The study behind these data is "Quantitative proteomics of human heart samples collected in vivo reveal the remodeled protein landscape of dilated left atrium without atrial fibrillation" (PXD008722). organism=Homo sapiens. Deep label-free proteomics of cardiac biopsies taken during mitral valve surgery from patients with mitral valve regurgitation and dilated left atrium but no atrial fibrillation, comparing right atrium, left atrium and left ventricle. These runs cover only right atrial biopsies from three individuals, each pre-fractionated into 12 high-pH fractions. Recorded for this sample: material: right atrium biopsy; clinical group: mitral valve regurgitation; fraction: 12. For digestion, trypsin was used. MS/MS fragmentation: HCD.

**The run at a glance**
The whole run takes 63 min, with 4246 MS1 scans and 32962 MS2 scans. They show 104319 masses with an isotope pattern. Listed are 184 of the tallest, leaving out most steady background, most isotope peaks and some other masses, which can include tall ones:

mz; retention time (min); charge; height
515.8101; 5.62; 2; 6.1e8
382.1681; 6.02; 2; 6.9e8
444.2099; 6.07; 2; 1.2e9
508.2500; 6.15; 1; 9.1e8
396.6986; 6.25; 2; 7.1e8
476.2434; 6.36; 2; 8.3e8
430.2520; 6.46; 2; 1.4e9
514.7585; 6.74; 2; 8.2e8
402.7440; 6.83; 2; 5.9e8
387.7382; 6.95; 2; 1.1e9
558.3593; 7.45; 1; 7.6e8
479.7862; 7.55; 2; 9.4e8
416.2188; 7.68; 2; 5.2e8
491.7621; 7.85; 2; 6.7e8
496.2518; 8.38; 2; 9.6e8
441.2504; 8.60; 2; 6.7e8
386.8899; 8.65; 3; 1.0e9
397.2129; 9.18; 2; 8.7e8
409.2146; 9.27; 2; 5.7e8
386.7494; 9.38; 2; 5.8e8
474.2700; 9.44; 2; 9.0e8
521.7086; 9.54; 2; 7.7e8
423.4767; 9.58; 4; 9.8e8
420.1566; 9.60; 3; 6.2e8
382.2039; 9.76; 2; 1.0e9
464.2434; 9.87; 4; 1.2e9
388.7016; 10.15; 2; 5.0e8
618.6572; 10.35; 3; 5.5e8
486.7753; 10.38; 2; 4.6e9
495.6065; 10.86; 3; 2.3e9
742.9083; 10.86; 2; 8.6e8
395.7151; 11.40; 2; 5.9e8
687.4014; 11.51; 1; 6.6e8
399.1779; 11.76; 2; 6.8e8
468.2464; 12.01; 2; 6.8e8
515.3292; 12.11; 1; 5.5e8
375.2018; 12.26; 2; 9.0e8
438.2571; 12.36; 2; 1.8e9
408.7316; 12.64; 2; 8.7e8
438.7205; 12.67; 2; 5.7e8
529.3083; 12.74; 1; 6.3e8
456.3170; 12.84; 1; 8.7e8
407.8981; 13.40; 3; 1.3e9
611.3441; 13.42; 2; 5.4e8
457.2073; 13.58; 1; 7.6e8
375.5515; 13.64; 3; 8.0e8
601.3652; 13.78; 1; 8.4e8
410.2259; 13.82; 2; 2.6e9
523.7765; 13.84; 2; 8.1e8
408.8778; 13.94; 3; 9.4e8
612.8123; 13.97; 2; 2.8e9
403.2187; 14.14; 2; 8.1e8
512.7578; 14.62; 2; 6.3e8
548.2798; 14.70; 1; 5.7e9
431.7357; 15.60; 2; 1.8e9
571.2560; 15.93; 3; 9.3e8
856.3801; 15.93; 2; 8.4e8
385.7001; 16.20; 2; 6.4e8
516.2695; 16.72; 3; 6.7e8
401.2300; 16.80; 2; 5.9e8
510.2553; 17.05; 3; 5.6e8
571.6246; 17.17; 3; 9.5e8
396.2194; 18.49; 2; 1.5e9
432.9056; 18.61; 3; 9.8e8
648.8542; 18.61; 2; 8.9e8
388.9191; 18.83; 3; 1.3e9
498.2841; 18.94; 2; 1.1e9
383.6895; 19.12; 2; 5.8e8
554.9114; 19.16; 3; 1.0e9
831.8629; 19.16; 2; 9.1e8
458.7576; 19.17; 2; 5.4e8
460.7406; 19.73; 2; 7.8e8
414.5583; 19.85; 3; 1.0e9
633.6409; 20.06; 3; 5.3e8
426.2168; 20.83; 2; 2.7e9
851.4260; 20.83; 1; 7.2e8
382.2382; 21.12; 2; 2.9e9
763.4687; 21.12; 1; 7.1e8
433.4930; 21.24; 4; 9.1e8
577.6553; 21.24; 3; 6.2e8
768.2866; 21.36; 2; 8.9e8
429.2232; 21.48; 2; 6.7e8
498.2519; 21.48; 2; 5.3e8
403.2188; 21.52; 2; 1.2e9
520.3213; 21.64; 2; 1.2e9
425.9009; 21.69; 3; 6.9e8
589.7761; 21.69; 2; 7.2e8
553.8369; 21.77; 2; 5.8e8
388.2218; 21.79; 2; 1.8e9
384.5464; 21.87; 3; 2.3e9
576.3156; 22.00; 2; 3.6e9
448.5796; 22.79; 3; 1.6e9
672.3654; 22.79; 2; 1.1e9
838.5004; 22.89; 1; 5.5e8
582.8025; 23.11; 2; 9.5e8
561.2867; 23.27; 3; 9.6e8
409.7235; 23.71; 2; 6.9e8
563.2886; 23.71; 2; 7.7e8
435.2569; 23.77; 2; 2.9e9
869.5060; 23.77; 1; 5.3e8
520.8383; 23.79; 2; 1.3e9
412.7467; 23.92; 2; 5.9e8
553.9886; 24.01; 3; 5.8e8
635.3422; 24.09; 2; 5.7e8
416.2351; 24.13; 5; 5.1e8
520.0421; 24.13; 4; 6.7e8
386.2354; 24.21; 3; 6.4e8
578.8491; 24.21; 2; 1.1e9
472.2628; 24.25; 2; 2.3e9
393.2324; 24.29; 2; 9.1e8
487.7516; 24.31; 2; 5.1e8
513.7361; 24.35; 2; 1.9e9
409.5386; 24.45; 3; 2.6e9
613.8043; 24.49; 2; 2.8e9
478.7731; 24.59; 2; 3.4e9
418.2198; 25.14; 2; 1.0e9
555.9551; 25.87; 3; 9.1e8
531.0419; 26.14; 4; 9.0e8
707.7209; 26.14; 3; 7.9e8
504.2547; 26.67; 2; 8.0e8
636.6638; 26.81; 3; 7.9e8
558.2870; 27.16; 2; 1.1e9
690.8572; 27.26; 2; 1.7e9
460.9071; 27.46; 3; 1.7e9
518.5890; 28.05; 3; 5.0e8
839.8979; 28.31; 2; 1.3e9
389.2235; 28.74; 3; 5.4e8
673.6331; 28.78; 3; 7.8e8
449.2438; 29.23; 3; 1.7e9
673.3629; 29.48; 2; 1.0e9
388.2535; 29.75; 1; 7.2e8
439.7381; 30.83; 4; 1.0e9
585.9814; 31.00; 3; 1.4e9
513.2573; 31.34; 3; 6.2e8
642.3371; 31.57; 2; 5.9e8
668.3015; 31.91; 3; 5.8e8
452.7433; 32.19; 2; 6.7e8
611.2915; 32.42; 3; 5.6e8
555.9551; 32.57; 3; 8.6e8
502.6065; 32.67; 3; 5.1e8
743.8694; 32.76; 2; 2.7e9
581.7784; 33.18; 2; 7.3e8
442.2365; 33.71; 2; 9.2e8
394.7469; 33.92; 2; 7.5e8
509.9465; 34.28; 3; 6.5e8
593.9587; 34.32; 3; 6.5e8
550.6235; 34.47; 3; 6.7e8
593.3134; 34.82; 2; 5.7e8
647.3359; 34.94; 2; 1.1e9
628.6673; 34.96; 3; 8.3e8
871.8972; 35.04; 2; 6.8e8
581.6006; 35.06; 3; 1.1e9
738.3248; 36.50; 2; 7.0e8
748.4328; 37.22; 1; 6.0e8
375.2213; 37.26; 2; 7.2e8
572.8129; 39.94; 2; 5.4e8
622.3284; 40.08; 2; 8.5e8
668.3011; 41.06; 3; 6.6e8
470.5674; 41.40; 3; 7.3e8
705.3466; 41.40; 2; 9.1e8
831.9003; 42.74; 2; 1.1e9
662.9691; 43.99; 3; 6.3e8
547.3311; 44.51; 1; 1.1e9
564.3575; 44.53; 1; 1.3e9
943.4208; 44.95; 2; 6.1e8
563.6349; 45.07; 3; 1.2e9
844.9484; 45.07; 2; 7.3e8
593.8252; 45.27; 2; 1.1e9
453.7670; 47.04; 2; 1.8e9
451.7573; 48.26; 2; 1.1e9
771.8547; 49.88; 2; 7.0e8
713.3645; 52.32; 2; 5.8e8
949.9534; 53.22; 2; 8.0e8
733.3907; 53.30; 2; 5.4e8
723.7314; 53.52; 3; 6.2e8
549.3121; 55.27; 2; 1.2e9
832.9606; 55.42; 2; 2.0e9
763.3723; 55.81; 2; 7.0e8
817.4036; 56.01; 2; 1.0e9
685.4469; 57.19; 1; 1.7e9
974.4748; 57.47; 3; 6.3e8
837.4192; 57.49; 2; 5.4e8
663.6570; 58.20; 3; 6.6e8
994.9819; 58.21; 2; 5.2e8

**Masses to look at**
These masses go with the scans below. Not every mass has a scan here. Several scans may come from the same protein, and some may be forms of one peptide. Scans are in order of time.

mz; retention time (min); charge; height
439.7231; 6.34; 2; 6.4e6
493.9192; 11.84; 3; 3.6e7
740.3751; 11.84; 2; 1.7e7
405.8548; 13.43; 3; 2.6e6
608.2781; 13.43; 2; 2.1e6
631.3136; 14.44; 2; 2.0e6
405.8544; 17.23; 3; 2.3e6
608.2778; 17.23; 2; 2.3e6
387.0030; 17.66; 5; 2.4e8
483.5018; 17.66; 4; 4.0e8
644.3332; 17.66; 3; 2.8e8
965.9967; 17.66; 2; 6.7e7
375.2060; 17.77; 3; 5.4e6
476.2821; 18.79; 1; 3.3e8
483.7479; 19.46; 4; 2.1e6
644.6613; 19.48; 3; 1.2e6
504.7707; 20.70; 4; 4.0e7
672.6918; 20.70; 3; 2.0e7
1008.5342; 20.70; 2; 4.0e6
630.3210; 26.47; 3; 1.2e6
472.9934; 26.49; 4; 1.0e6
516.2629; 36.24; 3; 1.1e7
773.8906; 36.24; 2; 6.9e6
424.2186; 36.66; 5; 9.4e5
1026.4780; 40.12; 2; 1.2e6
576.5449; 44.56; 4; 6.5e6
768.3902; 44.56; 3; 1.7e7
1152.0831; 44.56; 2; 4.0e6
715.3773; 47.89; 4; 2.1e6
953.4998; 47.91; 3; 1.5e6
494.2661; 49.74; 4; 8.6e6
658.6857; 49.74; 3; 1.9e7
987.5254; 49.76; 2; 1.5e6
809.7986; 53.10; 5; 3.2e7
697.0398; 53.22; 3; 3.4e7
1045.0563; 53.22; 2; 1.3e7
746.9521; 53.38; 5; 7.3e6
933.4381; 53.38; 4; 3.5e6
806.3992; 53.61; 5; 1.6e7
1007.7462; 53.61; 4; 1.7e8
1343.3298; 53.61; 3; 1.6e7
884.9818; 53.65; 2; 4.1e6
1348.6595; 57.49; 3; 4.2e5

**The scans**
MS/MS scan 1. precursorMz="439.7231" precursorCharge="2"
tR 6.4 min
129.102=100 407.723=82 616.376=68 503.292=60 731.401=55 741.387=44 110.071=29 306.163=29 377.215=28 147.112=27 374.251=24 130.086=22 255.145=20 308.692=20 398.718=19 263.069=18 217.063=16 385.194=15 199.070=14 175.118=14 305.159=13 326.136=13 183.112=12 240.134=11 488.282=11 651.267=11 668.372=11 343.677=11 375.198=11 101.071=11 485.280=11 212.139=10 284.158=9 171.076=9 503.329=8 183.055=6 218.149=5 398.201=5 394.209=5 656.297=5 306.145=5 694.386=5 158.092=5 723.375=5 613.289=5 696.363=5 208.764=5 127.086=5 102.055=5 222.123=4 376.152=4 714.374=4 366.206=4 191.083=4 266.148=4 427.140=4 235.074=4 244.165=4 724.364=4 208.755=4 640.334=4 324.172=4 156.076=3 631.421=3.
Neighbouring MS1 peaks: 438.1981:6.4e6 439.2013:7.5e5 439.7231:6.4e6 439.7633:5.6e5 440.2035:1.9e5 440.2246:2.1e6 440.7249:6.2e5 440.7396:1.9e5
Shortlist:
* M[+15.9949]DLERAK (prob. 0.99)
Ions assigned: imm(E) (102.06), y1-H2O+ (129.10), y1-NH3+ (130.09), y1+ (147.11), b2-CH4SO+ (199.07), y2+ (218.15), a2+ (235.07), b2+ (263.07), y5++ (308.69), y6++ (366.21), y3+ (374.25), b3+ (376.15), prec-CH4SO++ (407.72), y4-H2O+ (485.28), y4+ (503.29), y5+ (616.38), y6-NH3+ (714.37), y6+ (731.40)

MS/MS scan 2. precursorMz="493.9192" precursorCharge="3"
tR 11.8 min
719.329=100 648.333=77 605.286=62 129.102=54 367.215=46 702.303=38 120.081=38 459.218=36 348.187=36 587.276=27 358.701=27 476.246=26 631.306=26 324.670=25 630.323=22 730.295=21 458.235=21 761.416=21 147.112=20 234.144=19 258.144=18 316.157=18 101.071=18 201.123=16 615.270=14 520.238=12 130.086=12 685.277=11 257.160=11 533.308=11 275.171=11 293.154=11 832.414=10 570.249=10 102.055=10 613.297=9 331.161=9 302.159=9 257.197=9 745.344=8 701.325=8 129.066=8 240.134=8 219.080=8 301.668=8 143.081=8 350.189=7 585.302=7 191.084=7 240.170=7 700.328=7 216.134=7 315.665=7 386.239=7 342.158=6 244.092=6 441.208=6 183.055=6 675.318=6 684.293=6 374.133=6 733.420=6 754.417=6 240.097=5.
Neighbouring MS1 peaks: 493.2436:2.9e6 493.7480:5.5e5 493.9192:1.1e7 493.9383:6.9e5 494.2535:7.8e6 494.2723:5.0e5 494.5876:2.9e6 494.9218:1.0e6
Shortlist:
* KKEFDINQ[+0.9840]QNSK (prob. 0.95)
Ions assigned: imm(Q) (101.07), imm(E) (102.06), imm(F) (120.08), b2++ (129.10), y1-NH3+ (130.09), y1+ (147.11), y2-H2O+ (216.13), y2+ (234.14), int. KE-H2O (240.13), b2-NH3+ (240.17), int. NQ[+0.9840] (244.09), b2+ (257.20), int. KE (258.14), b5-H2O++ (315.67), b5-NH3++ (316.16), b5++ (324.67), y3-NH3+ (331.16), y3+ (348.19), b3+ (386.24), y4-H2O+ (458.24), y4-NH3+ (459.22), y4+ (476.25), int. KEFD (520.24), b4+ (533.31), y5-H2O+ (587.28), y5+ (605.29), b5-H2O+ (630.32), b5-NH3+ (631.31), b5+ (648.33), y6-H2O+ (701.33), y6-NH3+ (702.30), y6+ (719.33), a6+ (733.42), b6+ (761.42), y7+ (832.41)

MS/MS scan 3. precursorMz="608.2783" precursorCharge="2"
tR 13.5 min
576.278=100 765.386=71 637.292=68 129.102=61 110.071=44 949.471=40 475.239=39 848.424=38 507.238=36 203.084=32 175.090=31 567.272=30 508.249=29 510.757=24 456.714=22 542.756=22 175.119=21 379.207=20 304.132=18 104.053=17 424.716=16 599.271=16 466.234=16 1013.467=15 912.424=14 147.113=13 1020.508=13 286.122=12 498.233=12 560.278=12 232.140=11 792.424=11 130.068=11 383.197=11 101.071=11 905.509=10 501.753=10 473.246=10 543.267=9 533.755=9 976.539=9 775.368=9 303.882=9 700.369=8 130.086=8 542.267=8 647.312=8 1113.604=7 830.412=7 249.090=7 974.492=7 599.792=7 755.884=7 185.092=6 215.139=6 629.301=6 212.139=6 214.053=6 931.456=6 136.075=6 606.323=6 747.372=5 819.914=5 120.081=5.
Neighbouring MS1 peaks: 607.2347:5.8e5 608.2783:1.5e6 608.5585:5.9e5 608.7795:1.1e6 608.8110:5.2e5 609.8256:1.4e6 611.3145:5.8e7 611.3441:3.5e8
Shortlist:
* MATM[+15.9949]KEEFGR (prob. 0.99)
Ions assigned: imm(M) (104.05), imm(F) (120.08), a2+ (175.09), y1+ (175.12), b2+ (203.08), y2+ (232.14), int. TM[+15.9949] (249.09), b3-H2O+ (286.12), b3+ (304.13), y3+ (379.21), y6++ (383.20), y7-CH4SO++ (424.72), y7++ (456.71), y8-CH4SO++ (475.24), y8-H2O++ (498.23), y8++ (507.24), y4+ (508.25), y9-CH4SO++ (510.76), y9-H2O++ (533.76), y9++ (542.76), prec-CH4SO++ (576.28), prec-H2O++ (599.27), y5+ (637.29), y6-H2O+ (747.37), y6+ (765.39), y7-CH4SO+ (848.42), y7+ (912.42), y8-CH4SO+ (949.47), y8+ (1013.47), y9-CH4SO+ (1020.51)

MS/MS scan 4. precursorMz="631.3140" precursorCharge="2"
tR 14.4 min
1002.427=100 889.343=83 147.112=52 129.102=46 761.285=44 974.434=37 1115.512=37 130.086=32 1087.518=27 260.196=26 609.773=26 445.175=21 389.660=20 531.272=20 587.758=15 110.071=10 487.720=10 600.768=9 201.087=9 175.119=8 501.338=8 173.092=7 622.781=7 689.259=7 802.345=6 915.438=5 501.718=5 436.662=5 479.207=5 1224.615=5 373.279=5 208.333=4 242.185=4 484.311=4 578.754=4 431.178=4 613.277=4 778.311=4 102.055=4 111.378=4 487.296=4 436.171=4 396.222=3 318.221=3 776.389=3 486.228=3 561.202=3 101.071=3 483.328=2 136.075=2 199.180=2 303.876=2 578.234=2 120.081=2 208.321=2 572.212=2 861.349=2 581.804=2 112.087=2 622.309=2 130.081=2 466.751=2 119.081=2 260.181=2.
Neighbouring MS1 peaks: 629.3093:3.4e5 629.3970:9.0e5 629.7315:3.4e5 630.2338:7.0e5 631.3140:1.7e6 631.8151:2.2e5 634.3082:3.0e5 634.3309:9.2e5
Shortlist:
* AEERC[+57.0215]DQLIK (prob. 0.99)
Ions assigned: imm(Q) (101.07), imm(E) (102.06), imm(R-NH3) (112.09), y1-H2O+ (129.10), y1-NH3+ (130.09), y1+ (147.11), a2+ (173.09), b2+ (201.09), y2-H2O+ (242.19), y2+ (260.20), y3+ (373.28), b7-H2O++ (436.17), b7-NH3++ (436.66), b7++ (445.18), y7++ (466.75), y4-H2O+ (483.33), y4-NH3+ (484.31), b4+ (486.23), y4+ (501.34), b8++ (501.72), y8++ (531.27), prec-H2O++ (622.31), b6+ (761.29), y6+ (776.39), a7+ (861.35), b7+ (889.34), a8+ (974.43), b8+ (1002.43), a9+ (1087.52), b9+ (1115.51)

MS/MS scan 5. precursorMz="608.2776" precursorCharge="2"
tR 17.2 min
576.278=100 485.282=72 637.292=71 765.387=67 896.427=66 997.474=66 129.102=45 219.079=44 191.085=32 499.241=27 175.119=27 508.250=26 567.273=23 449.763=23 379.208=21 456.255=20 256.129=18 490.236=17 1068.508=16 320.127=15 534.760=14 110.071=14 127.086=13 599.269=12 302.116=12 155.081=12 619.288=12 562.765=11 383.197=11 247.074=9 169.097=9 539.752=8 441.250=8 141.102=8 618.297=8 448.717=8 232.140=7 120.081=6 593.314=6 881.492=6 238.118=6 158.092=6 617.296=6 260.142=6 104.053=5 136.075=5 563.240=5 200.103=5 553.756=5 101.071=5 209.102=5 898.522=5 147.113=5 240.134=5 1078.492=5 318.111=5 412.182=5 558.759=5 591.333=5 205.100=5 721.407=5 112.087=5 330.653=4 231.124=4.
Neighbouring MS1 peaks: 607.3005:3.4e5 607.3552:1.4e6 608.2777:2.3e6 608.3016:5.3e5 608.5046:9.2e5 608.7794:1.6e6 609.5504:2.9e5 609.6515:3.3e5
Same precursor as scan 3, but 4 min later. A modification may sit on another residue here, which would move the fragments between the two sites. Recurring here: that scan's y1+, y2+, y3+, y4+, y5+, y6+ and y6++.
Shortlist:
* M[+15.9949]ATMKEEFGR (prob. 0.99)
Ions assigned: imm(M) (104.05), imm(R-NH3) (112.09), imm(F) (120.08), b2-CH4SO+ (155.08), y1-NH3+ (158.09), y1+ (175.12), a2+ (191.09), b2+ (219.08), y2+ (232.14), b3-CH4SO+ (256.13), int. MK (260.14), b3-H2O+ (302.12), b3+ (320.13), y3+ (379.21), y6++ (383.20), y7++ (448.72), y4-H2O+ (490.24), y8++ (499.24), y4+ (508.25), y9++ (534.76), prec-CH4SO++ (576.28), prec-H2O++ (599.27), y5-H2O+ (619.29), y5+ (637.29), y6+ (765.39), y7+ (896.43), y8+ (997.47), y9+ (1068.51)

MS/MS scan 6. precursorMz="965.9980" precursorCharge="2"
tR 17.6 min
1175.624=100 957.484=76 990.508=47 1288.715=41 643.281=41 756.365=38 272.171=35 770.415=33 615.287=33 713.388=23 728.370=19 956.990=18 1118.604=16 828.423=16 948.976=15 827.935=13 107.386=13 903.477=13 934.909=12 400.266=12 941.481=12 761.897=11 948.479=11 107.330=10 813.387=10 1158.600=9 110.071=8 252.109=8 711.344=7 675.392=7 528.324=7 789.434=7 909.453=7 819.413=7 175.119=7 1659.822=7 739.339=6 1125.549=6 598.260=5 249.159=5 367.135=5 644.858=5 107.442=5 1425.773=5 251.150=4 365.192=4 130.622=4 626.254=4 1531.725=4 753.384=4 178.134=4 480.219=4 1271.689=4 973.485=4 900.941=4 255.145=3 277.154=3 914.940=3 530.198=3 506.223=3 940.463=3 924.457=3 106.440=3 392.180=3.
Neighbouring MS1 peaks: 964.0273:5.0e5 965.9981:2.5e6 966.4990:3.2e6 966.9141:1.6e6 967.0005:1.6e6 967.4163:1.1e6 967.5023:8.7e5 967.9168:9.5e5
Shortlist:
* LYDNHLGKSNNFQKPR (prob. 0.99)
Ions assigned: imm(H) (110.07), y1+ (175.12), a2+ (249.16), int. HL (251.15), int. NH (252.11), y2-NH3+ (255.15), y2+ (272.17), b2+ (277.15), int. NHL (365.19), int. DNH (367.14), b3+ (392.18), y3+ (400.27), int. DNHL (480.22), b4+ (506.22), y4+ (528.32), int. YDNH (530.20), a5+ (615.29), b5-NH3+ (626.25), b5+ (643.28), y11++ (644.86), y5+ (675.39), y12++ (713.39), a6+ (728.37), b6-NH3+ (739.34), b6+ (756.37), y13-NH3++ (761.90), y13++ (770.42), y6+ (789.43), b7+ (813.39), y14-NH3++ (819.41), y15-NH3++ (900.94), y7+ (903.48), y15++ (909.45), b8-NH3+ (924.46), b8+ (941.48), prec-H2O++ (956.99), prec-NH3++ (957.48), y8-NH3+ (973.49), y8+ (990.51), y9+ (1118.60), y10-NH3+ (1158.60), y10+ (1175.62), y11-NH3+ (1271.69), y11+ (1288.72), y12+ (1425.77), b13+ (1531.73), b14+ (1659.82)

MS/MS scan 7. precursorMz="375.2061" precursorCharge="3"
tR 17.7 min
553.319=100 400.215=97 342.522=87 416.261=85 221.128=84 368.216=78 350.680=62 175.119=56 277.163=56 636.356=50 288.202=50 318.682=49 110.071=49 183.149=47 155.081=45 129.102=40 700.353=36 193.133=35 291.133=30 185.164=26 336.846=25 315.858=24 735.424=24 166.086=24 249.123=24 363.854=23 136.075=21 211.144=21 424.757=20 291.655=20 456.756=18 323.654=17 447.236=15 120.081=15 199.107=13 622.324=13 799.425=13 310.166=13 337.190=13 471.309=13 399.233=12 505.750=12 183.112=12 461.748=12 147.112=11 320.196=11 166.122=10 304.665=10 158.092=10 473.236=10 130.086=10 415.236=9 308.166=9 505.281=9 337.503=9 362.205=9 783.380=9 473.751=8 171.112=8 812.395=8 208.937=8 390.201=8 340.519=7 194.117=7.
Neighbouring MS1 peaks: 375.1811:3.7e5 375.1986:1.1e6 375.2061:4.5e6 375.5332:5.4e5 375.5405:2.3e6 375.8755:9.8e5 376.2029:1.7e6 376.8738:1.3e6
Shortlist:
* NPLVM[+15.9949]HQLR (prob. 0.99)
Ions assigned: imm(H) (110.07), y1-NH3+ (158.09), y1+ (175.12), y4++ (277.16), y2+ (288.20), y5-CH4SO++ (318.68), y8+++ (337.19), y5++ (350.68), y6-CH4SO++ (368.22), y3-NH3+ (399.23), y6++ (400.22), y3+ (416.26), y7-CH4SO++ (424.76), y7++ (456.76), y8++ (505.28), y4+ (553.32), y5-CH4SO+ (636.36), y5+ (700.35), y6-CH4SO+ (735.42), y6+ (799.43)

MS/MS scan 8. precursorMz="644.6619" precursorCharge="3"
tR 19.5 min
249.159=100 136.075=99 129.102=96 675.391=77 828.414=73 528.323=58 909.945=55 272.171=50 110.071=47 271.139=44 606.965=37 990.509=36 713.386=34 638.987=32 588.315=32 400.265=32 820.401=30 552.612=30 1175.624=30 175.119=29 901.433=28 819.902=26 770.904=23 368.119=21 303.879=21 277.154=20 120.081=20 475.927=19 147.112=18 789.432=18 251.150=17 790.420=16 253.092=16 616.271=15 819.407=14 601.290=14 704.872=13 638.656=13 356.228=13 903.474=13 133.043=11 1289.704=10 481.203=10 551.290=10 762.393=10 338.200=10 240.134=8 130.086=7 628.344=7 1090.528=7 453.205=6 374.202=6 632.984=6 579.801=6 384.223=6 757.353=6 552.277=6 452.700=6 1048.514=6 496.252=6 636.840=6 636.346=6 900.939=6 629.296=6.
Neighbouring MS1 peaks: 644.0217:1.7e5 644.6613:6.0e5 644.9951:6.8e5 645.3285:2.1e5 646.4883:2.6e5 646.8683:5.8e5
Against scan 6, this peptide measures about 0.98 Da heavier. The peaks in common include scan 6's y3+, y4+, y5+, y6+, y7+, y8+, y10+ and y12++. Moved by the same mass, divided by the ion's charge: scan 6's b6+ to 757.35, y13++ to 770.90, y15++ to 909.95.
Shortlist:
* LYDN[+0.9840]HLGKSNNFQKPR (prob. 0.98)
Ions assigned: imm(H) (110.07), imm(F) (120.08), imm(Y) (136.08), y1+ (175.12), a2+ (249.16), int. HL (251.15), int. N[+0.9840]H (253.09), y2+ (272.17), b2+ (277.15), y5++ (338.20), int. DN[+0.9840]H (368.12), y3+ (400.27), int. DN[+0.9840]HL (481.20), y4+ (528.32), y9-NH3++ (551.29), y14+++ (552.61), y10-NH3++ (579.80), y10++ (588.32), y15+++ (606.97), b11++ (629.30), y11-NH3++ (636.35), prec-H2O+++ (638.66), prec-NH3+++ (638.99), y5+ (675.39), y12-NH3++ (704.87), y12++ (713.39), b6+ (757.35), y13-NH3++ (762.39), y13++ (770.90), y6+ (789.43), y14-H2O++ (819.41), y14-NH3++ (819.90), y14-NH3++ 13C (820.40), y14++ (828.41), y15-H2O++ (900.94), y15-NH3++ (901.43), y7+ (903.47), y15++ (909.95), y8+ (990.51), y10+ (1175.62)

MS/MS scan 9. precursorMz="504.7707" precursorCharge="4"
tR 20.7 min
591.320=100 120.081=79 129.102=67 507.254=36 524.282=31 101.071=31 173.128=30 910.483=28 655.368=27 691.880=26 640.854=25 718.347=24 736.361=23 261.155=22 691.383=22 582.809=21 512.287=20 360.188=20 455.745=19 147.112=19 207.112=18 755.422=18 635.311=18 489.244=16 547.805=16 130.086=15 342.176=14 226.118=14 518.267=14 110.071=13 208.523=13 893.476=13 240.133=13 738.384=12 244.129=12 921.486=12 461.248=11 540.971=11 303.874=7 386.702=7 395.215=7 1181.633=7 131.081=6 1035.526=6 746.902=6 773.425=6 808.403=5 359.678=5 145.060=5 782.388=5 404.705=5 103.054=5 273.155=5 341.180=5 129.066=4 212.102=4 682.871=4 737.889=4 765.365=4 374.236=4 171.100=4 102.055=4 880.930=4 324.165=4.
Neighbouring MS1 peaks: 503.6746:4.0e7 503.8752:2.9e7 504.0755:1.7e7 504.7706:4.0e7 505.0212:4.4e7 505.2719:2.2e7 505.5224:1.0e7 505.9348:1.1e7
Shortlist:
* KGSSFQTVSALHRENLNK (prob. 0.99)
Ions assigned: imm(Q) (101.07), imm(E) (102.06), imm(H) (110.07), imm(F) (120.08), y1-H2O+ (129.10), y1-NH3+ (130.09), y2++ (131.08), int. GS (145.06), y1+ (147.11), y2-NH3+ (244.13), y2+ (261.16), b3+ (273.16), b4-H2O+ (342.18), b7-H2O++ (359.68), b4+ (360.19), y3+ (374.24), y7++ (455.75), b5-H2O+ (489.24), b5+ (507.25), y8++ (512.29), y9++ (547.81), y10-NH3++ (582.81), y10++ (591.32), b6+ (635.31), y11++ (640.85), y12-NH3++ (682.87), y12++ (691.38), y12++ 13C (691.88), b7-H2O+ (718.35), b7+ (736.36), y13-NH3++ (746.90), y6+ (773.43), y7+ (910.48), y10+ (1181.63)

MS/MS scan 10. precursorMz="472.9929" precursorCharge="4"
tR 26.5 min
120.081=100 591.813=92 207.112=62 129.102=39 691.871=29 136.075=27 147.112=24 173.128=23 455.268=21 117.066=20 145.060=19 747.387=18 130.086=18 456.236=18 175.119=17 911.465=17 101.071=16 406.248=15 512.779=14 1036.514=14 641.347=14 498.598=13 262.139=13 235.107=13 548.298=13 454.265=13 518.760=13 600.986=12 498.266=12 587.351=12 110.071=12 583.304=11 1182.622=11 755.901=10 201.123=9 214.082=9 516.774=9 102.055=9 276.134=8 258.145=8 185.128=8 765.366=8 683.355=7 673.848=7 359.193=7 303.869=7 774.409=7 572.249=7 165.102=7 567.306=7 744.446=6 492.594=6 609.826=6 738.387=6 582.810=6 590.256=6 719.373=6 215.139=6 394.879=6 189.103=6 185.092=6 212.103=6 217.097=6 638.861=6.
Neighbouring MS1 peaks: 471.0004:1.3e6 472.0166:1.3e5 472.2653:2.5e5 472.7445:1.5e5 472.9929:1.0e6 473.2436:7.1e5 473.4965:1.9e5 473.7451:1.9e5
Shortlist:
* GSSFQTVSALHRENLN[+0.9840]K (prob. 0.95)
Ions assigned: imm(Q) (101.07), imm(E) (102.06), imm(H) (110.07), a2+ (117.07), imm(F) (120.08), y1-H2O+ (129.10), y1-NH3+ (130.09), b2+ (145.06), y1+ (147.11), int. TV-CO (173.13), int. AL (185.13), int. TV (201.12), int. SF-CO (207.11), b3-H2O+ (214.08), int. SF-H2O (217.10), int. SF (235.11), int. VSA (258.15), y2+ (262.14), int. FQ (276.13), int. TVSA (359.19), y10+++ (394.88), y7++ (456.24), y8++ (512.78), y9++ (548.30), y10-H2O++ (582.81), y10-NH3++ (583.30), b6-H2O+ (590.26), y10++ (591.81), y11++ (641.35), y12-NH3++ (683.36), y12++ (691.87), y13-NH3++ (747.39), y13++ (755.90), y6+ (774.41), y7+ (911.47), y10+ (1182.62)

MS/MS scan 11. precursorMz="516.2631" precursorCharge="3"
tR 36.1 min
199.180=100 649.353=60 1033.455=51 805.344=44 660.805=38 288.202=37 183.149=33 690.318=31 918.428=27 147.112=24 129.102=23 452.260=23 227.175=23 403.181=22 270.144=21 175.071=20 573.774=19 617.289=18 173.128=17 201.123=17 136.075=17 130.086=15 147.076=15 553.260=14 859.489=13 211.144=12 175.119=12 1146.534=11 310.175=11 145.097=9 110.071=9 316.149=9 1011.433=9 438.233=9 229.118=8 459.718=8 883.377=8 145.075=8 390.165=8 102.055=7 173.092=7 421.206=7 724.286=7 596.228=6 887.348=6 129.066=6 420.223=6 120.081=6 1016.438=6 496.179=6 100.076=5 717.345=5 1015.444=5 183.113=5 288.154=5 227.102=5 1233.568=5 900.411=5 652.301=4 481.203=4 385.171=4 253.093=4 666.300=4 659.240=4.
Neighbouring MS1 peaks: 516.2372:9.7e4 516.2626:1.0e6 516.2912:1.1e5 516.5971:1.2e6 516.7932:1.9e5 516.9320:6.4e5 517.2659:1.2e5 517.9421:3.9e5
Shortlist:
* LLSSLDIDHN[+0.9840]QYK (prob. 0.98)
Ions assigned: imm(H) (110.07), y1-H2O+ (129.10), y1-NH3+ (130.09), imm(Y) (136.08), y2-NH3++ (147.08), y1+ (147.11), int. LS-CO (173.13), int. SS (175.07), int. LS-H2O (183.11), a2+ (199.18), int. LS (201.12), b2+ (227.18), int. LD (229.12), int. DH (253.09), int. LSS-H2O (270.14), int. LSS (288.15), y2+ (310.18), int. SLD (316.15), int. SSLD (403.18), y3-H2O+ (420.22), y3-NH3+ (421.21), y3+ (438.23), y7++ (459.72), int. DIDH (481.20), int. DHN[+0.9840]Q (496.18), y4+ (553.26), y9++ (573.77), y10++ (617.29), y11++ (660.81), y5+ (690.32), y12++ (717.35), y6+ (805.34), y7-H2O+ (900.41), y7+ (918.43), y8-H2O+ (1015.44), y8-NH3+ (1016.44), y8+ (1033.46), y9+ (1146.53), y10+ (1233.57)

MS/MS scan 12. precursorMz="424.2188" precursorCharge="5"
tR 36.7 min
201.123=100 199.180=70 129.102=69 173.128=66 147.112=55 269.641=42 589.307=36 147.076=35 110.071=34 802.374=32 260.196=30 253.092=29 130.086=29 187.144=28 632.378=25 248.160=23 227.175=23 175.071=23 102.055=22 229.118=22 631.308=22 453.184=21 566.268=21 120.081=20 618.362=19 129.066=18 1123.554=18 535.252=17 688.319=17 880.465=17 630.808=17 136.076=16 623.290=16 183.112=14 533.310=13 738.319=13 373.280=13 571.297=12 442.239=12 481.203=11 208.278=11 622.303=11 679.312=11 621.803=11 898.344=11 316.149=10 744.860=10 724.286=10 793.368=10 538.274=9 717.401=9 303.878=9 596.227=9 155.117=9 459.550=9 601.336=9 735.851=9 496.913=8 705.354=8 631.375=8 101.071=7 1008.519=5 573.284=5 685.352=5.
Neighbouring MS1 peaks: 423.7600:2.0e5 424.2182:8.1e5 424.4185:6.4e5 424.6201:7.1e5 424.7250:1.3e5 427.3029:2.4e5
Against scan 11, this peptide measures about 570.29 Da heavier. Shared peaks include scan 11's b2+ and y1+. Shifted by that mass, divided by the ion's charge: scan 11's y2+ to 880.47 (y7+ here), y3+ to 1008.52 (y8+ here), y4+ to 1123.55 (y9+ here), y7++ to 744.86 (y12++ here).
Shortlist:
* LLSSLDIDHN[+0.9840]QYKFGHTK (prob. 0.90)
* LLSSLDIDHNQ[+0.9840]YKFGHTK (prob. 0.05)
The peaks do not settle the modification site.
Ions assigned for the first candidate: imm(Q) (101.07), imm(H) (110.07), imm(F) (120.08), y1-H2O+ (129.10), y1-NH3+ (130.09), imm(Y) (136.08), y1+ (147.11), a2+ (199.18), b2+ (227.18), y2+ (248.16), int. SLD (316.15), y4+ (442.24), int. DIDH (481.20), y12+++ (496.91), y13+++ (535.25), y5-H2O+ (571.30), y5+ (589.31), y10-H2O++ (621.80), y10-H2O++ 13C (622.30), y10++ (630.81), y10++ 13C (631.31), y11-H2O++ (679.31), y11++ (688.32), y6+ (717.40), y12-H2O++ (735.85), y12++ (744.86), y13-H2O++ (793.37), y13++ (802.37), y7+ (880.47), y8+ (1008.52), y9+ (1123.55)

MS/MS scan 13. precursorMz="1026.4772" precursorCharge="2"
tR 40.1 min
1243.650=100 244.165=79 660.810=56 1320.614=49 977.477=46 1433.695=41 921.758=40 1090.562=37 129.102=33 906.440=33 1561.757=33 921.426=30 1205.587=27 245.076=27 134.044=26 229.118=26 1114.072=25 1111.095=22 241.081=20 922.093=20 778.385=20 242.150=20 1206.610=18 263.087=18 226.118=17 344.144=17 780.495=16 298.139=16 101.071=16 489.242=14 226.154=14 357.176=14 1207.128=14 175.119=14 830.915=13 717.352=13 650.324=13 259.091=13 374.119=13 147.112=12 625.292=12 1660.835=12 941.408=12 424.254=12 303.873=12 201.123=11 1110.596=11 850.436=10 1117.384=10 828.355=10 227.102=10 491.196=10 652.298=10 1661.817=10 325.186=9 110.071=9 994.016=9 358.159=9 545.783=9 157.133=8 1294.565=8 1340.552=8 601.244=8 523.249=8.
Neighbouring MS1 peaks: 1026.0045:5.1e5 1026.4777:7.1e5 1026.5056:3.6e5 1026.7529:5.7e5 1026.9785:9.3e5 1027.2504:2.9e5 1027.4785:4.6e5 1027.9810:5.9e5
Shortlist:
* ALQEAHQQALDDLQVEED (prob. 0.99)
Ions assigned: imm(Q) (101.07), imm(H) (110.07), y1+ (134.04), a2+ (157.13), int. LD-CO (201.12), int. LD (229.12), int. EE-H2O (241.08), int. LQ (242.15), y2-H2O+ (245.08), int. EE (259.09), y2+ (263.09), int. LDD (344.14), int. DLQ (357.18), int. VEE (358.16), y3-H2O+ (374.12), b9++ (489.24), y4+ (491.20), b10++ (545.78), y5-H2O+ (601.24), b6+ (650.32), b12-NH3++ (652.30), b12++ (660.81), b13++ (717.35), b7+ (778.39), b15++ (830.92), b8+ (906.44), b9+ (977.48), b10+ (1090.56), b11+ (1205.59), b12+ (1320.61), b13+ (1433.70), b14+ (1561.76), b15+ (1660.84)

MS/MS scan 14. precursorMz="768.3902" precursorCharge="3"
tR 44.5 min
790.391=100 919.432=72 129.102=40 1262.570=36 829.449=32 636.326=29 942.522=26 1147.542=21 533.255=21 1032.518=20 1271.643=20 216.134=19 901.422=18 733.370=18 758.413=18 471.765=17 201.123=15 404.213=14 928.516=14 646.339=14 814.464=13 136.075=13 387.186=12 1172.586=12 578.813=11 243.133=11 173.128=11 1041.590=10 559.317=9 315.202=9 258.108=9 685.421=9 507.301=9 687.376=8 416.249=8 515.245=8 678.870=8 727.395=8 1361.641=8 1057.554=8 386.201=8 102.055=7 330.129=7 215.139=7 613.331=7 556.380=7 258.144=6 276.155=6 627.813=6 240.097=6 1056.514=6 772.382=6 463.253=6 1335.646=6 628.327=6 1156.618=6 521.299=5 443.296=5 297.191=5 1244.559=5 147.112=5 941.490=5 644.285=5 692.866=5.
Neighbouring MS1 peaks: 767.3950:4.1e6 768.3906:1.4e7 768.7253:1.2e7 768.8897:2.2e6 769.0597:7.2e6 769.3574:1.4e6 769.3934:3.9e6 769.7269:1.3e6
Shortlist:
* SKVKLEQ[+0.9840]QVDDLEGSLEQEK (prob. 0.95)
Ions assigned: imm(E) (102.06), y1-H2O+ (129.10), y1+ (147.11), int. SL-CO (173.13), int. SL (201.12), int. LE-CO (215.14), b2+ (216.13), int. LE (243.13), int. Q[+0.9840]Q (258.11), y2-H2O+ (258.14), y2+ (276.16), b3-H2O+ (297.19), b3+ (315.20), int. VDD (330.13), y3-H2O+ (386.20), y3-NH3+ (387.19), y3+ (404.21), b4+ (443.30), b8-NH3++ (463.25), b8++ (471.77), y4-H2O+ (515.25), b9++ (521.30), y4+ (533.26), b5+ (556.38), b10++ (578.81), b11-NH3++ (627.81), y5-H2O+ (628.33), b11++ (636.33), y5+ (646.34), b6+ (685.42), b12++ (692.87), y6+ (733.37), y7-H2O+ (772.38), y7+ (790.39), b7+ (814.46), y8-H2O+ (901.42), y8+ (919.43), b8+ (942.52), y9+ (1032.52), b9+ (1041.59), y10+ (1147.54), b10+ (1156.62), y11-H2O+ (1244.56), y11+ (1262.57), b11+ (1271.64), y12+ (1361.64)

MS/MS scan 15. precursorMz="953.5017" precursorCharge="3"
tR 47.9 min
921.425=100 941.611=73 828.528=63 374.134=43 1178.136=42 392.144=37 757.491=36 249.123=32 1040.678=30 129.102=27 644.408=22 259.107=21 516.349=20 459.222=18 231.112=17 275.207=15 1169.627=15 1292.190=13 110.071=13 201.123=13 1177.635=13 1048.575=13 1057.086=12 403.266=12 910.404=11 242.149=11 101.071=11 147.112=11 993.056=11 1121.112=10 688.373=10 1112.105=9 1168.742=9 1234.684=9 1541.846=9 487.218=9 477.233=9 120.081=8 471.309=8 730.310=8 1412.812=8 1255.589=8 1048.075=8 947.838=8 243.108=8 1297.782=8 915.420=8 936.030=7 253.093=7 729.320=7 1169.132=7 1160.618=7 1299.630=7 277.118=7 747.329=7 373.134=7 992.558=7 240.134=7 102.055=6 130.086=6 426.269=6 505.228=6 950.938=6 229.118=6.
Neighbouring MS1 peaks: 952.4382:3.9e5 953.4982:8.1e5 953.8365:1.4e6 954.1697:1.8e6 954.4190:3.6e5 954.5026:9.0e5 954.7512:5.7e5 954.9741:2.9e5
Shortlist:
* EFDINQQNSKIEDEQVLALQLQKK (prob. 0.99)
Ions assigned: imm(Q) (101.07), a1+ (102.06), imm(F) (120.08), y1-H2O+ (129.10), y1-NH3+ (130.09), y1+ (147.11), int. DI-CO (201.12), int. DI (229.12), int. LQ (242.15), int. NQ (243.11), a2+ (249.12), b2-H2O+ (259.11), y2+ (275.21), b2+ (277.12), int. DEQ (373.13), b3-H2O+ (374.13), b3+ (392.14), y3+ (403.27), int. LALQ (426.27), y8++ (471.31), a4+ (477.23), b4-H2O+ (487.22), b4+ (505.23), y4+ (516.35), y5+ (644.41), b6-H2O+ (729.32), b6+ (747.33), y6+ (757.49), y7+ (828.53), y8+ (941.61), b16-NH3++ (950.94), y17++ (992.56), y17++ 13C (993.06), y9+ (1040.68), y18-NH3++ (1048.08), y18-NH3++ 13C (1048.58), y19-NH3++ (1112.11), y10+ (1168.74), y20-NH3++ (1169.13), y20-NH3++ 13C (1169.63), y20++ (1177.64), y11+ (1297.78), b11-H2O+ (1299.63), y12+ (1412.81), y13+ (1541.85)

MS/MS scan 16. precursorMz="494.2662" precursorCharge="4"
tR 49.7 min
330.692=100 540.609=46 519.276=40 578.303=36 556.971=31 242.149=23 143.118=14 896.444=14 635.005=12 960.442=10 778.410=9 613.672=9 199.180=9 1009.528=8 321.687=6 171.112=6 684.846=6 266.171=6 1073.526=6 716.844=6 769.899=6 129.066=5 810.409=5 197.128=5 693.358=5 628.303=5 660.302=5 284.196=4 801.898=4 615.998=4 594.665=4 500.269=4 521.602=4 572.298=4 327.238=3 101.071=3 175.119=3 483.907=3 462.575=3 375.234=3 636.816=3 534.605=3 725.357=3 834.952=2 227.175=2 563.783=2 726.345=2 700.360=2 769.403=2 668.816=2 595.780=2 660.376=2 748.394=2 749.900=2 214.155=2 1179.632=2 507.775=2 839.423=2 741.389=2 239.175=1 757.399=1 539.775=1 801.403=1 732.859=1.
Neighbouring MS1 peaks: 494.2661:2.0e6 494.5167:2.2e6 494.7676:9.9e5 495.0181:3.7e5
Shortlist:
* AGLLGLLEEM[+15.9949]RDERLSR (prob. 0.99)
Ions assigned: a2+ (101.07), b2+ (129.07), int. GL-CO (143.12), int. GL (171.11), y1+ (175.12), int. LL-CO (199.18), a3+ (214.16), int. LL (227.18), b3+ (242.15), y4++ (266.17), int. GLL (284.20), y5-H2O++ (321.69), y5++ (330.69), y3+ (375.23), y11+++ (483.91), y8-CH4SO++ (507.78), y12+++ (521.60), y8++ (539.78), y13+++ (540.61), y14+++ (578.30), y9-NH3++ (595.78), y15+++ (616.00), y16+++ (635.01), y10-CH4SO++ (636.82), y10-NH3++ (660.30), y5+ (660.38), y10++ (668.82), y11-CH4SO++ (693.36), y11-NH3++ (716.84), y11++ (725.36), y6-H2O+ (757.40), y13-CH4SO++ (778.41), y13-H2O++ (801.40), y13-NH3++ (801.90), y13++ (810.41)

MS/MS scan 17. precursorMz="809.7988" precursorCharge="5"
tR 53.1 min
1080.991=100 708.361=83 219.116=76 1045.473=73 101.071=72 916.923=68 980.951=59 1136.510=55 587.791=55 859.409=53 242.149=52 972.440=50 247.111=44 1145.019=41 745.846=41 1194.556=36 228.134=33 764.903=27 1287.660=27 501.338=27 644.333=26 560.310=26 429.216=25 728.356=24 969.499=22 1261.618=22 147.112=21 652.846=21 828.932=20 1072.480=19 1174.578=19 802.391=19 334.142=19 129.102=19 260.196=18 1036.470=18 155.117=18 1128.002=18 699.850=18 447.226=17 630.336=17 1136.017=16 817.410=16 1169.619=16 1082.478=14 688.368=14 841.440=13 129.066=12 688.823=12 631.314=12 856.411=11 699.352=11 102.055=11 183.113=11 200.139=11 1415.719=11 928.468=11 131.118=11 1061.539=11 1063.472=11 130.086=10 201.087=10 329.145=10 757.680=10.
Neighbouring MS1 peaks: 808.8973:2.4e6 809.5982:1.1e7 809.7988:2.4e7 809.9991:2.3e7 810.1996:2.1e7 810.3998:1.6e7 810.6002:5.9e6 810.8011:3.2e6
Shortlist:
* M[+15.9949]VSLLQEKNDLQLQVQAEQDNLNDAEERC[+57.0215]DQLIK with an M+1 precursor (prob. 0.99)
Ions assigned: imm(Q) (101.07), imm(E) (102.06), y1-H2O+ (129.10), y1-NH3+ (130.09), y1+ (147.11), b2-CH4SO+ (183.11), int. QV-CO (200.14), int. AE (201.09), a2+ (219.12), int. QV (228.13), int. LQ (242.15), b2+ (247.11), y2+ (260.20), int. QAE (329.15), b3+ (334.14), b4-H2O+ (429.22), b4+ (447.23), y4+ (501.34), b5+ (560.31), b10++ (587.79), y10++ (631.31), b11++ (644.33), b6+ (688.37), y11++ (688.82), b12-H2O++ (699.35), b12-NH3++ (699.85), b12++ (708.36), y12++ (745.85), b13++ (764.90), y13++ (802.39), b7+ (817.41), b14++ (828.93), y14++ (859.41), y15++ (916.92), b17-NH3++ (969.50), y16-NH3++ (972.44), y16++ (980.95), y17-H2O++ (1036.47), y17++ (1045.47), y8+ (1061.54), y18-NH3++ (1072.48), y18++ (1080.99), y19-H2O++ (1136.02), y19-NH3++ (1136.51), y19++ (1145.02), b10+ (1174.58), y20++ (1194.56), y10+ (1261.62), b11+ (1287.66), b12+ (1415.72)

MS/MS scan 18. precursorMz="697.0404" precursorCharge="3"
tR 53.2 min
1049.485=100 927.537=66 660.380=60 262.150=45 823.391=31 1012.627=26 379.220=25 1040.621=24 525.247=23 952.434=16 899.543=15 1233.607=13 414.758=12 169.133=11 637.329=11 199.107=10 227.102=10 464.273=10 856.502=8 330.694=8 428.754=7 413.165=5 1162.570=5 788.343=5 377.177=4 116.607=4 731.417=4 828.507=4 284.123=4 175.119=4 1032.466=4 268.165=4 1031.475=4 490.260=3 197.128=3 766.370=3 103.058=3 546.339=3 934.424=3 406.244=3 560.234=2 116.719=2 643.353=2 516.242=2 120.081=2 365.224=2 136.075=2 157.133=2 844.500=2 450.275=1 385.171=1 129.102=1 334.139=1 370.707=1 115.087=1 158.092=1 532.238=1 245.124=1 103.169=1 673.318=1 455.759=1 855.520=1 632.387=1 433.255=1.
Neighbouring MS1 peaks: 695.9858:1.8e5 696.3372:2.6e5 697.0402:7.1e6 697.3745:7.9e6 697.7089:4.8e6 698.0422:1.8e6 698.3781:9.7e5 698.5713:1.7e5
Shortlist:
* YRILNPVAIPEGQ[+0.9840]FIDSR (prob. 0.99)
Ions assigned: imm(F) (120.08), imm(Y) (136.08), y1-NH3+ (158.09), int. PV-CO (169.13), y1+ (175.12), int. PV (197.13), int. PE-CO (199.11), int. PE (227.10), y2-NH3+ (245.12), y2+ (262.15), int. PVA (268.17), int. PEG (284.12), b5++ (330.69), int. GQ[+0.9840]F (334.14), b6-NH3++ (370.71), y3+ (377.18), b6++ (379.22), int. PEGQ[+0.9840] (413.17), b7++ (428.75), b3+ (433.26), b8-NH3++ (455.76), b8++ (464.27), y4+ (490.26), y9-H2O++ (516.24), y9++ (525.25), b4+ (546.34), int. PEGQ[+0.9840]F (560.23), a5+ (632.39), y5+ (637.33), b5-NH3+ (643.35), b5+ (660.38), int. PEGQ[+0.9840]FI (673.32), y6+ (766.37), y7+ (823.39), a7+ (828.51), b7+ (856.50), a8+ (899.54), b8+ (927.54), y8-H2O+ (934.42), y8+ (952.43), a9+ (1012.63), y9-H2O+ (1031.48), y9-NH3+ (1032.47), b9+ (1040.62), y9+ (1049.49), y10+ (1162.57), y11+ (1233.61)

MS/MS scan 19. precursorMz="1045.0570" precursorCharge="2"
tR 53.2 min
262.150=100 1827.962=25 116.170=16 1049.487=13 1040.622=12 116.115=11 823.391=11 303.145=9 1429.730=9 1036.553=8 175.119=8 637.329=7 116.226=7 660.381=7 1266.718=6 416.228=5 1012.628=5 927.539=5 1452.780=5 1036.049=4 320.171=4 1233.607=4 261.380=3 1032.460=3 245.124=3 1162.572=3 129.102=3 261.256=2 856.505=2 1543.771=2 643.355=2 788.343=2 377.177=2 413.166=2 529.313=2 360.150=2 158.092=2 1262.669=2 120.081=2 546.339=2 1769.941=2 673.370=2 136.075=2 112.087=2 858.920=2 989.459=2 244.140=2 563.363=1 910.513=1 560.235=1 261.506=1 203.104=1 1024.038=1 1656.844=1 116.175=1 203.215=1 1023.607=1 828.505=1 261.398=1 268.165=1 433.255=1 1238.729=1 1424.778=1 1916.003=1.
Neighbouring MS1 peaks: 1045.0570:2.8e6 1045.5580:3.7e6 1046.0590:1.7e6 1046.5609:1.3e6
Same neutral mass as scan 18, at another charge and at about the same time. Shared peaks include that scan's y1+, y2+, y3+, y5+, y7+, y9+, y10+ and y11+.
Shortlist:
* YRILNPVAIPEGQ[+0.9840]FIDSR (prob. 0.98)
Ions assigned: imm(R-NH3) (112.09), imm(F) (120.08), imm(Y) (136.08), y1-NH3+ (158.09), y1+ (175.12), y2-H2O+ (244.14), y2-NH3+ (245.12), y2+ (262.15), int. PVA (268.17), b2-NH3+ (303.15), b2+ (320.17), y3-NH3+ (360.15), y3+ (377.18), int. PEGQ[+0.9840] (413.17), b3-NH3+ (416.23), b3+ (433.26), b4-NH3+ (529.31), b4+ (546.34), int. PEGQ[+0.9840]F (560.24), y5+ (637.33), b5-NH3+ (643.36), b5+ (660.38), y7+ (823.39), a7+ (828.51), b7+ (856.51), b8-NH3+ (910.51), b8+ (927.54), a9+ (1012.63), y9-NH3+ (1032.46), prec-H2O++ (1036.05), prec-H2O++ 13C (1036.55), b9+ (1040.62), y9+ (1049.49), y10+ (1162.57), y11+ (1233.61), a11+ (1238.73), b11+ (1266.72), a13+ (1424.78), y13+ (1429.73), b13+ (1452.78), y14+ (1543.77), y15+ (1656.84), y16+ (1769.94), b16+ (1827.96)

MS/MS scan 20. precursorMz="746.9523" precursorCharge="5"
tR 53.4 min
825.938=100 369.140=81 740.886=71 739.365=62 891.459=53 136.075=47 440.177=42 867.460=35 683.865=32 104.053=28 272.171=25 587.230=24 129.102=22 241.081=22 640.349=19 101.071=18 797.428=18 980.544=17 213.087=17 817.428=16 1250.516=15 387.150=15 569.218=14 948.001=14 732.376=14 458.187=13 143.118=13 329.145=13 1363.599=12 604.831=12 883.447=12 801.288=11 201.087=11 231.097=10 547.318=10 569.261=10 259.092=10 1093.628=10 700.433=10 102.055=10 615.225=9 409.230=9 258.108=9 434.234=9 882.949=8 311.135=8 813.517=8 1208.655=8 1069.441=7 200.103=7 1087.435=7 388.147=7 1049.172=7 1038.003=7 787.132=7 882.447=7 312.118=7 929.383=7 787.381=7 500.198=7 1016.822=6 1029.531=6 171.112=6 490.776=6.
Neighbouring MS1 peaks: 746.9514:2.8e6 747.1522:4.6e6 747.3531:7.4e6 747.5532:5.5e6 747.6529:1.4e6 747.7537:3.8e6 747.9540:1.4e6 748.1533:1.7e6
Shortlist:
* EEQAEPDGTEDADKSAYLMGLNSADLLKGLC[+57.0215]HPR (prob. 0.99)
Ions assigned: imm(Q) (101.07), a1+ (102.06), imm(M) (104.05), imm(Y) (136.08), int. GL-CO (143.12), int. GL (171.11), int. QA (200.10), int. AE (201.09), int. PD (213.09), a2+ (231.10), b2-H2O+ (241.08), int. EQ (258.11), b2+ (259.09), y2+ (272.17), int. EQA-H2O (311.14), int. EQA (329.15), b3-H2O+ (369.14), b3+ (387.15), int. NSAD (388.15), y3+ (409.23), y7++ (434.23), b4-H2O+ (440.18), b4+ (458.19), y8++ (490.78), int. PDGTE (500.20), y9++ (547.32), b5-H2O+ (569.22), y4+ (569.26), b5+ (587.23), y10++ (604.83), int. PDGTED (615.23), y11++ (640.35), y12++ (683.87), y13-NH3++ (732.38), y6+ (739.37), y13++ (740.89), y14++ (797.43), y15-NH3++ (817.43), y15++ (825.94), y7+ (867.46), y24+++ (882.45), y16-NH3++ (882.95), y16-NH3++ 13C (883.45), y16++ (891.46), y17++ (948.00), y8+ (980.54), y18++ (1029.53), b20++ (1069.44), y9+ (1093.63), y10+ (1208.66)

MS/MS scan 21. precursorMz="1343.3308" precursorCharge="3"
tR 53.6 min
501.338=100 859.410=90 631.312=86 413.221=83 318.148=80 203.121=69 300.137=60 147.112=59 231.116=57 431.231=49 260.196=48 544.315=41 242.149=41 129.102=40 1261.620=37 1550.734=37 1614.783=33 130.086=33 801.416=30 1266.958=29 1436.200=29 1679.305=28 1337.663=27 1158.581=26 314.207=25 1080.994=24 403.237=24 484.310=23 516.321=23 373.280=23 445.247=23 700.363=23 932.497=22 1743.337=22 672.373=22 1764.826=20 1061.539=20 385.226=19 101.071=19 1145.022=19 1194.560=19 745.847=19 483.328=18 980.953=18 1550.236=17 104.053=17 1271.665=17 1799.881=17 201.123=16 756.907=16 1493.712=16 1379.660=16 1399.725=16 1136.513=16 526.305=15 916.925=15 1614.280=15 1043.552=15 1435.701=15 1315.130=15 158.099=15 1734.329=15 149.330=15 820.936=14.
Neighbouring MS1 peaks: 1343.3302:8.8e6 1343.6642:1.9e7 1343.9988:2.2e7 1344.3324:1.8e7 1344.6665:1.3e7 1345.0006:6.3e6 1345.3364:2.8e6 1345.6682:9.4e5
Against scan 4, the neutral mass is about 2766.36 Da heavier. Recurring here: scan 4's y1+, y2+, y3+ and y4+.
Shortlist:
* MVSLLQEKNDLQLQVQAEQDNLNDAEERC[+57.0215]DQLIK (prob. 0.99)
Ions assigned: imm(Q) (101.07), imm(M) (104.05), y1-H2O+ (129.10), y1-NH3+ (130.09), y1+ (147.11), int. SL (201.12), a2+ (203.12), b2+ (231.12), int. LQ (242.15), y2+ (260.20), b3-H2O+ (300.14), int. SLL (314.21), b3+ (318.15), y3+ (373.28), a4+ (403.24), b4-H2O+ (413.22), b4+ (431.23), y4-H2O+ (483.33), y4-NH3+ (484.31), y4+ (501.34), a5+ (516.32), b5-H2O+ (526.31), b5+ (544.32), y10++ (631.31), b6+ (672.37), b12++ (700.36), y12++ (745.85), b13++ (756.91), b7+ (801.42), b14++ (820.94), y14++ (859.41), y15++ (916.93), y7+ (932.50), y16++ (980.95), b9+ (1043.55), y8+ (1061.54), y18++ (1080.99), y19-NH3++ (1136.51), y19++ (1145.02), b10+ (1158.58), y20++ (1194.56), y10+ (1261.62), b11+ (1271.67), y22++ (1315.13), b12+ (1399.73), y24++ (1435.70), y24++ 13C (1436.20), y26++ (1550.24), y26++ 13C (1550.73), y27++ (1614.28), y27++ 13C (1614.78), y29-NH3++ (1734.33)

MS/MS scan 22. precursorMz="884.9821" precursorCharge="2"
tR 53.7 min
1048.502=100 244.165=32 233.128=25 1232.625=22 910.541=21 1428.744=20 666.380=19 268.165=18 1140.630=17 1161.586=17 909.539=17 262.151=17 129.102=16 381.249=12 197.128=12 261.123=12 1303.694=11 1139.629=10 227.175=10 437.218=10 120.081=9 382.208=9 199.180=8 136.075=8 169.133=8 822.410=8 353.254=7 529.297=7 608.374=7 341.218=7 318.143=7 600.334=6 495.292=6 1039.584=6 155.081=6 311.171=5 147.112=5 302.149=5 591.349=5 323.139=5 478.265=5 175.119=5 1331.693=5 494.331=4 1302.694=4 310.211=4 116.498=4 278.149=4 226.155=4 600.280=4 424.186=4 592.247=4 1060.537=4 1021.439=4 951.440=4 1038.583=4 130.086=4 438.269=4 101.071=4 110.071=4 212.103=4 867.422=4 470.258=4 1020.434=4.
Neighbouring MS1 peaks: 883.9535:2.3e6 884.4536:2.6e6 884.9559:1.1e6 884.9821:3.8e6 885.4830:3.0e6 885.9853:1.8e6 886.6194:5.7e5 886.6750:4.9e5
Shortlist:
* ILNPVAIPEGQFIDSR (prob. 0.99)
Ions assigned: imm(Q) (101.07), imm(F) (120.08), y1+ (175.12), a2+ (199.18), b2+ (227.18), y2+ (262.15), int. PVA (268.17), int. NPV (311.17), b3+ (341.22), int. PVAI (381.25), int. NPVA (382.21), b4+ (438.27), b6-NH3+ (591.35), b6+ (608.37), y7+ (822.41), y9+ (1048.50), y10+ (1161.59), y11+ (1232.63), y12+ (1331.69), y13+ (1428.74)

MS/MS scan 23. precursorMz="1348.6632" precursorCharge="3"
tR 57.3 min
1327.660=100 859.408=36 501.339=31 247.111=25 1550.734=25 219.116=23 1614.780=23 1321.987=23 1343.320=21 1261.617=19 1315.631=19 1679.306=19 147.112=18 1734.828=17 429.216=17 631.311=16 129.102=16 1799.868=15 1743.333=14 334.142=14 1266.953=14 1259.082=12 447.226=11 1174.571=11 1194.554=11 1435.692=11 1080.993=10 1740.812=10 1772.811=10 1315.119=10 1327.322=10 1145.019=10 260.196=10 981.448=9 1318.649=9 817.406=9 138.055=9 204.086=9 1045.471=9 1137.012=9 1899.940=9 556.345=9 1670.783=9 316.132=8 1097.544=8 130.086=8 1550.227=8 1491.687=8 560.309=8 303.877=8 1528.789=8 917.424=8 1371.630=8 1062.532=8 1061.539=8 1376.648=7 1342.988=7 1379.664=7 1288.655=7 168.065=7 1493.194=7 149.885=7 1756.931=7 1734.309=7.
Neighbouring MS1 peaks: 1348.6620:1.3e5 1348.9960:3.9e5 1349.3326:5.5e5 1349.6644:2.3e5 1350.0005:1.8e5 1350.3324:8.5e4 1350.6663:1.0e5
Against scan 21, the neutral mass is about 16.00 Da heavier. The peaks in common include that scan's y10++, y14++, y18++, y19++, y20++, y22++, y24++ and y26++. Moved by the same mass: scan 21's b2+ to 247.11, b3+ to 334.14, b4+ to 447.23, b5+ to 560.31, b7+ to 817.41.
Shortlist:
* M[+15.9949]VSLLQEKNDLQLQVQAEQDNLNDAEERC[+57.0215]DQLIK (prob. 0.99)
Ions assigned: y1-H2O+ (129.10), y1-NH3+ (130.09), y1+ (147.11), a2+ (219.12), b2+ (247.11), y2+ (260.20), b3-H2O+ (316.13), b3+ (334.14), b4-H2O+ (429.22), b4+ (447.23), y4+ (501.34), b5+ (560.31), y10++ (631.31), b7+ (817.41), y14++ (859.41), y17++ (1045.47), y8+ (1061.54), y18++ (1080.99), y19++ (1145.02), b10+ (1174.57), y20++ (1194.55), y10+ (1261.62), y22++ (1315.12), y22++ 13C (1315.63), prec-CH4SO+++ (1327.32), prec-NH3+++ (1342.99), prec-NH3+++ 13C (1343.32), y11+ (1376.65), y24++ (1435.69), y25++ (1493.19), b13+ (1528.79), y26++ (1550.23), y26++ 13C (1550.73), y29-NH3++ (1734.31)

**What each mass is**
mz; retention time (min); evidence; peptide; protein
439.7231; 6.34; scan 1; M[+15.9949]DLERAK; MYH6 (or a close relative)
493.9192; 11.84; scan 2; KKEFDINQ[+0.9840]QNSK; MYH6
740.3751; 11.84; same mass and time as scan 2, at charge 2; KKEFDINQ[+0.9840]QNSK; MYH6
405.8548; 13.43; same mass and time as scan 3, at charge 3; MATM[+15.9949]KEEFGR; MYH6
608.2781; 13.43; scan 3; MATM[+15.9949]KEEFGR; MYH6
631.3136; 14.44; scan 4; AEERC[+57.0215]DQLIK; MYH6 (or a close relative)
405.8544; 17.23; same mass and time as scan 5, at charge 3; M[+15.9949]ATMKEEFGR; MYH6
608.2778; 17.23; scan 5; M[+15.9949]ATMKEEFGR; MYH6
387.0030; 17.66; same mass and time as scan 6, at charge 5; LYDNHLGKSNNFQKPR; MYH6
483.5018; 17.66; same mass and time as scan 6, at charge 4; LYDNHLGKSNNFQKPR; MYH6
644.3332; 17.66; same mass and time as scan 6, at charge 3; LYDNHLGKSNNFQKPR; MYH6
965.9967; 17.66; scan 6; LYDNHLGKSNNFQKPR; MYH6
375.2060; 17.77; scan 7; NPLVM[+15.9949]HQLR; MYH6 (or a close relative)
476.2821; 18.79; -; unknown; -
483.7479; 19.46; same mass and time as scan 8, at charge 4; LYDN[+0.9840]HLGKSNNFQKPR; MYH6
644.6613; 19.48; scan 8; LYDN[+0.9840]HLGKSNNFQKPR; MYH6
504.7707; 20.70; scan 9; KGSSFQTVSALHRENLNK; MYH6 (or a close relative)
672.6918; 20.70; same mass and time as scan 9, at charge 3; KGSSFQTVSALHRENLNK; MYH6 (or a close relative)
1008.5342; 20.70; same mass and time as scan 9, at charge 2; KGSSFQTVSALHRENLNK; MYH6 (or a close relative)
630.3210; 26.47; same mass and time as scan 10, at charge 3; GSSFQTVSALHRENLN[+0.9840]K; MYH6 (or a close relative)
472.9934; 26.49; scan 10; GSSFQTVSALHRENLN[+0.9840]K; MYH6 (or a close relative)
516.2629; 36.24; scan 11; LLSSLDIDHN[+0.9840]QYK; MYH6 (or a close relative)
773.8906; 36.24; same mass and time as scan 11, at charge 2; LLSSLDIDHN[+0.9840]QYK; MYH6 (or a close relative)
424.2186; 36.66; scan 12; LLSSLDIDHN[+0.9840]QYKFGHTK (site uncertain); MYH6 (or a close relative)
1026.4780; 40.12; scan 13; ALQEAHQQALDDLQVEED; MYH6
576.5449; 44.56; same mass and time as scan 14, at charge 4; SKVKLEQ[+0.9840]QVDDLEGSLEQEK; MYH6
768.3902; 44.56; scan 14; SKVKLEQ[+0.9840]QVDDLEGSLEQEK; MYH6
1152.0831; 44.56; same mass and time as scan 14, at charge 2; SKVKLEQ[+0.9840]QVDDLEGSLEQEK; MYH6
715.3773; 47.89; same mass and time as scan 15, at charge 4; EFDINQQNSKIEDEQVLALQLQKK; MYH6
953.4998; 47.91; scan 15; EFDINQQNSKIEDEQVLALQLQKK; MYH6
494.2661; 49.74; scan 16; AGLLGLLEEM[+15.9949]RDERLSR; MYH6 (or a close relative)
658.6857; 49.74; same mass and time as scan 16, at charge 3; AGLLGLLEEM[+15.9949]RDERLSR; MYH6 (or a close relative)
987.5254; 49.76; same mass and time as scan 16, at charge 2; AGLLGLLEEM[+15.9949]RDERLSR; MYH6 (or a close relative)
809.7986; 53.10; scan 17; M[+15.9949]VSLLQEKNDLQLQVQAEQDNLNDAEERC[+57.0215]DQLIK with an M+1 precursor; MYH6
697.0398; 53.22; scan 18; YRILNPVAIPEGQ[+0.9840]FIDSR; MYH6
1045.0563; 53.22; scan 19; YRILNPVAIPEGQ[+0.9840]FIDSR; MYH6
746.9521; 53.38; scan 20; EEQAEPDGTEDADKSAYLMGLNSADLLKGLC[+57.0215]HPR; MYH6
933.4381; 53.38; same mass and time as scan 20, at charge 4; EEQAEPDGTEDADKSAYLMGLNSADLLKGLC[+57.0215]HPR; MYH6
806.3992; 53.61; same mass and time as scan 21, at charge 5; MVSLLQEKNDLQLQVQAEQDNLNDAEERC[+57.0215]DQLIK; MYH6
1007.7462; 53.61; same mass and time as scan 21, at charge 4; MVSLLQEKNDLQLQVQAEQDNLNDAEERC[+57.0215]DQLIK; MYH6
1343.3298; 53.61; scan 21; MVSLLQEKNDLQLQVQAEQDNLNDAEERC[+57.0215]DQLIK; MYH6
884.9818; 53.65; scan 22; ILNPVAIPEGQFIDSR; MYH6
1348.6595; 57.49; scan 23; M[+15.9949]VSLLQEKNDLQLQVQAEQDNLNDAEERC[+57.0215]DQLIK; MYH6

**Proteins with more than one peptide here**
- Scans 1, 2, 3, 4, 5, 6, 7, 8, 9, 10, 11, 12, 13, 14, 15, 16, 17, 18, 19, 20, 21, 22 and 23: 18 peptides of Myosin-6 (MYH6, P13533). These scans cover residues 371-404, 553-568, 642-659, 688-696, 724-741, 747-764, 769-785, 851-860, 879-912, 1000-1017, 1025-1044, 1048-1054 and 1084-1109 of its 1939 residues. 8 of the peptides could also come from a close relative.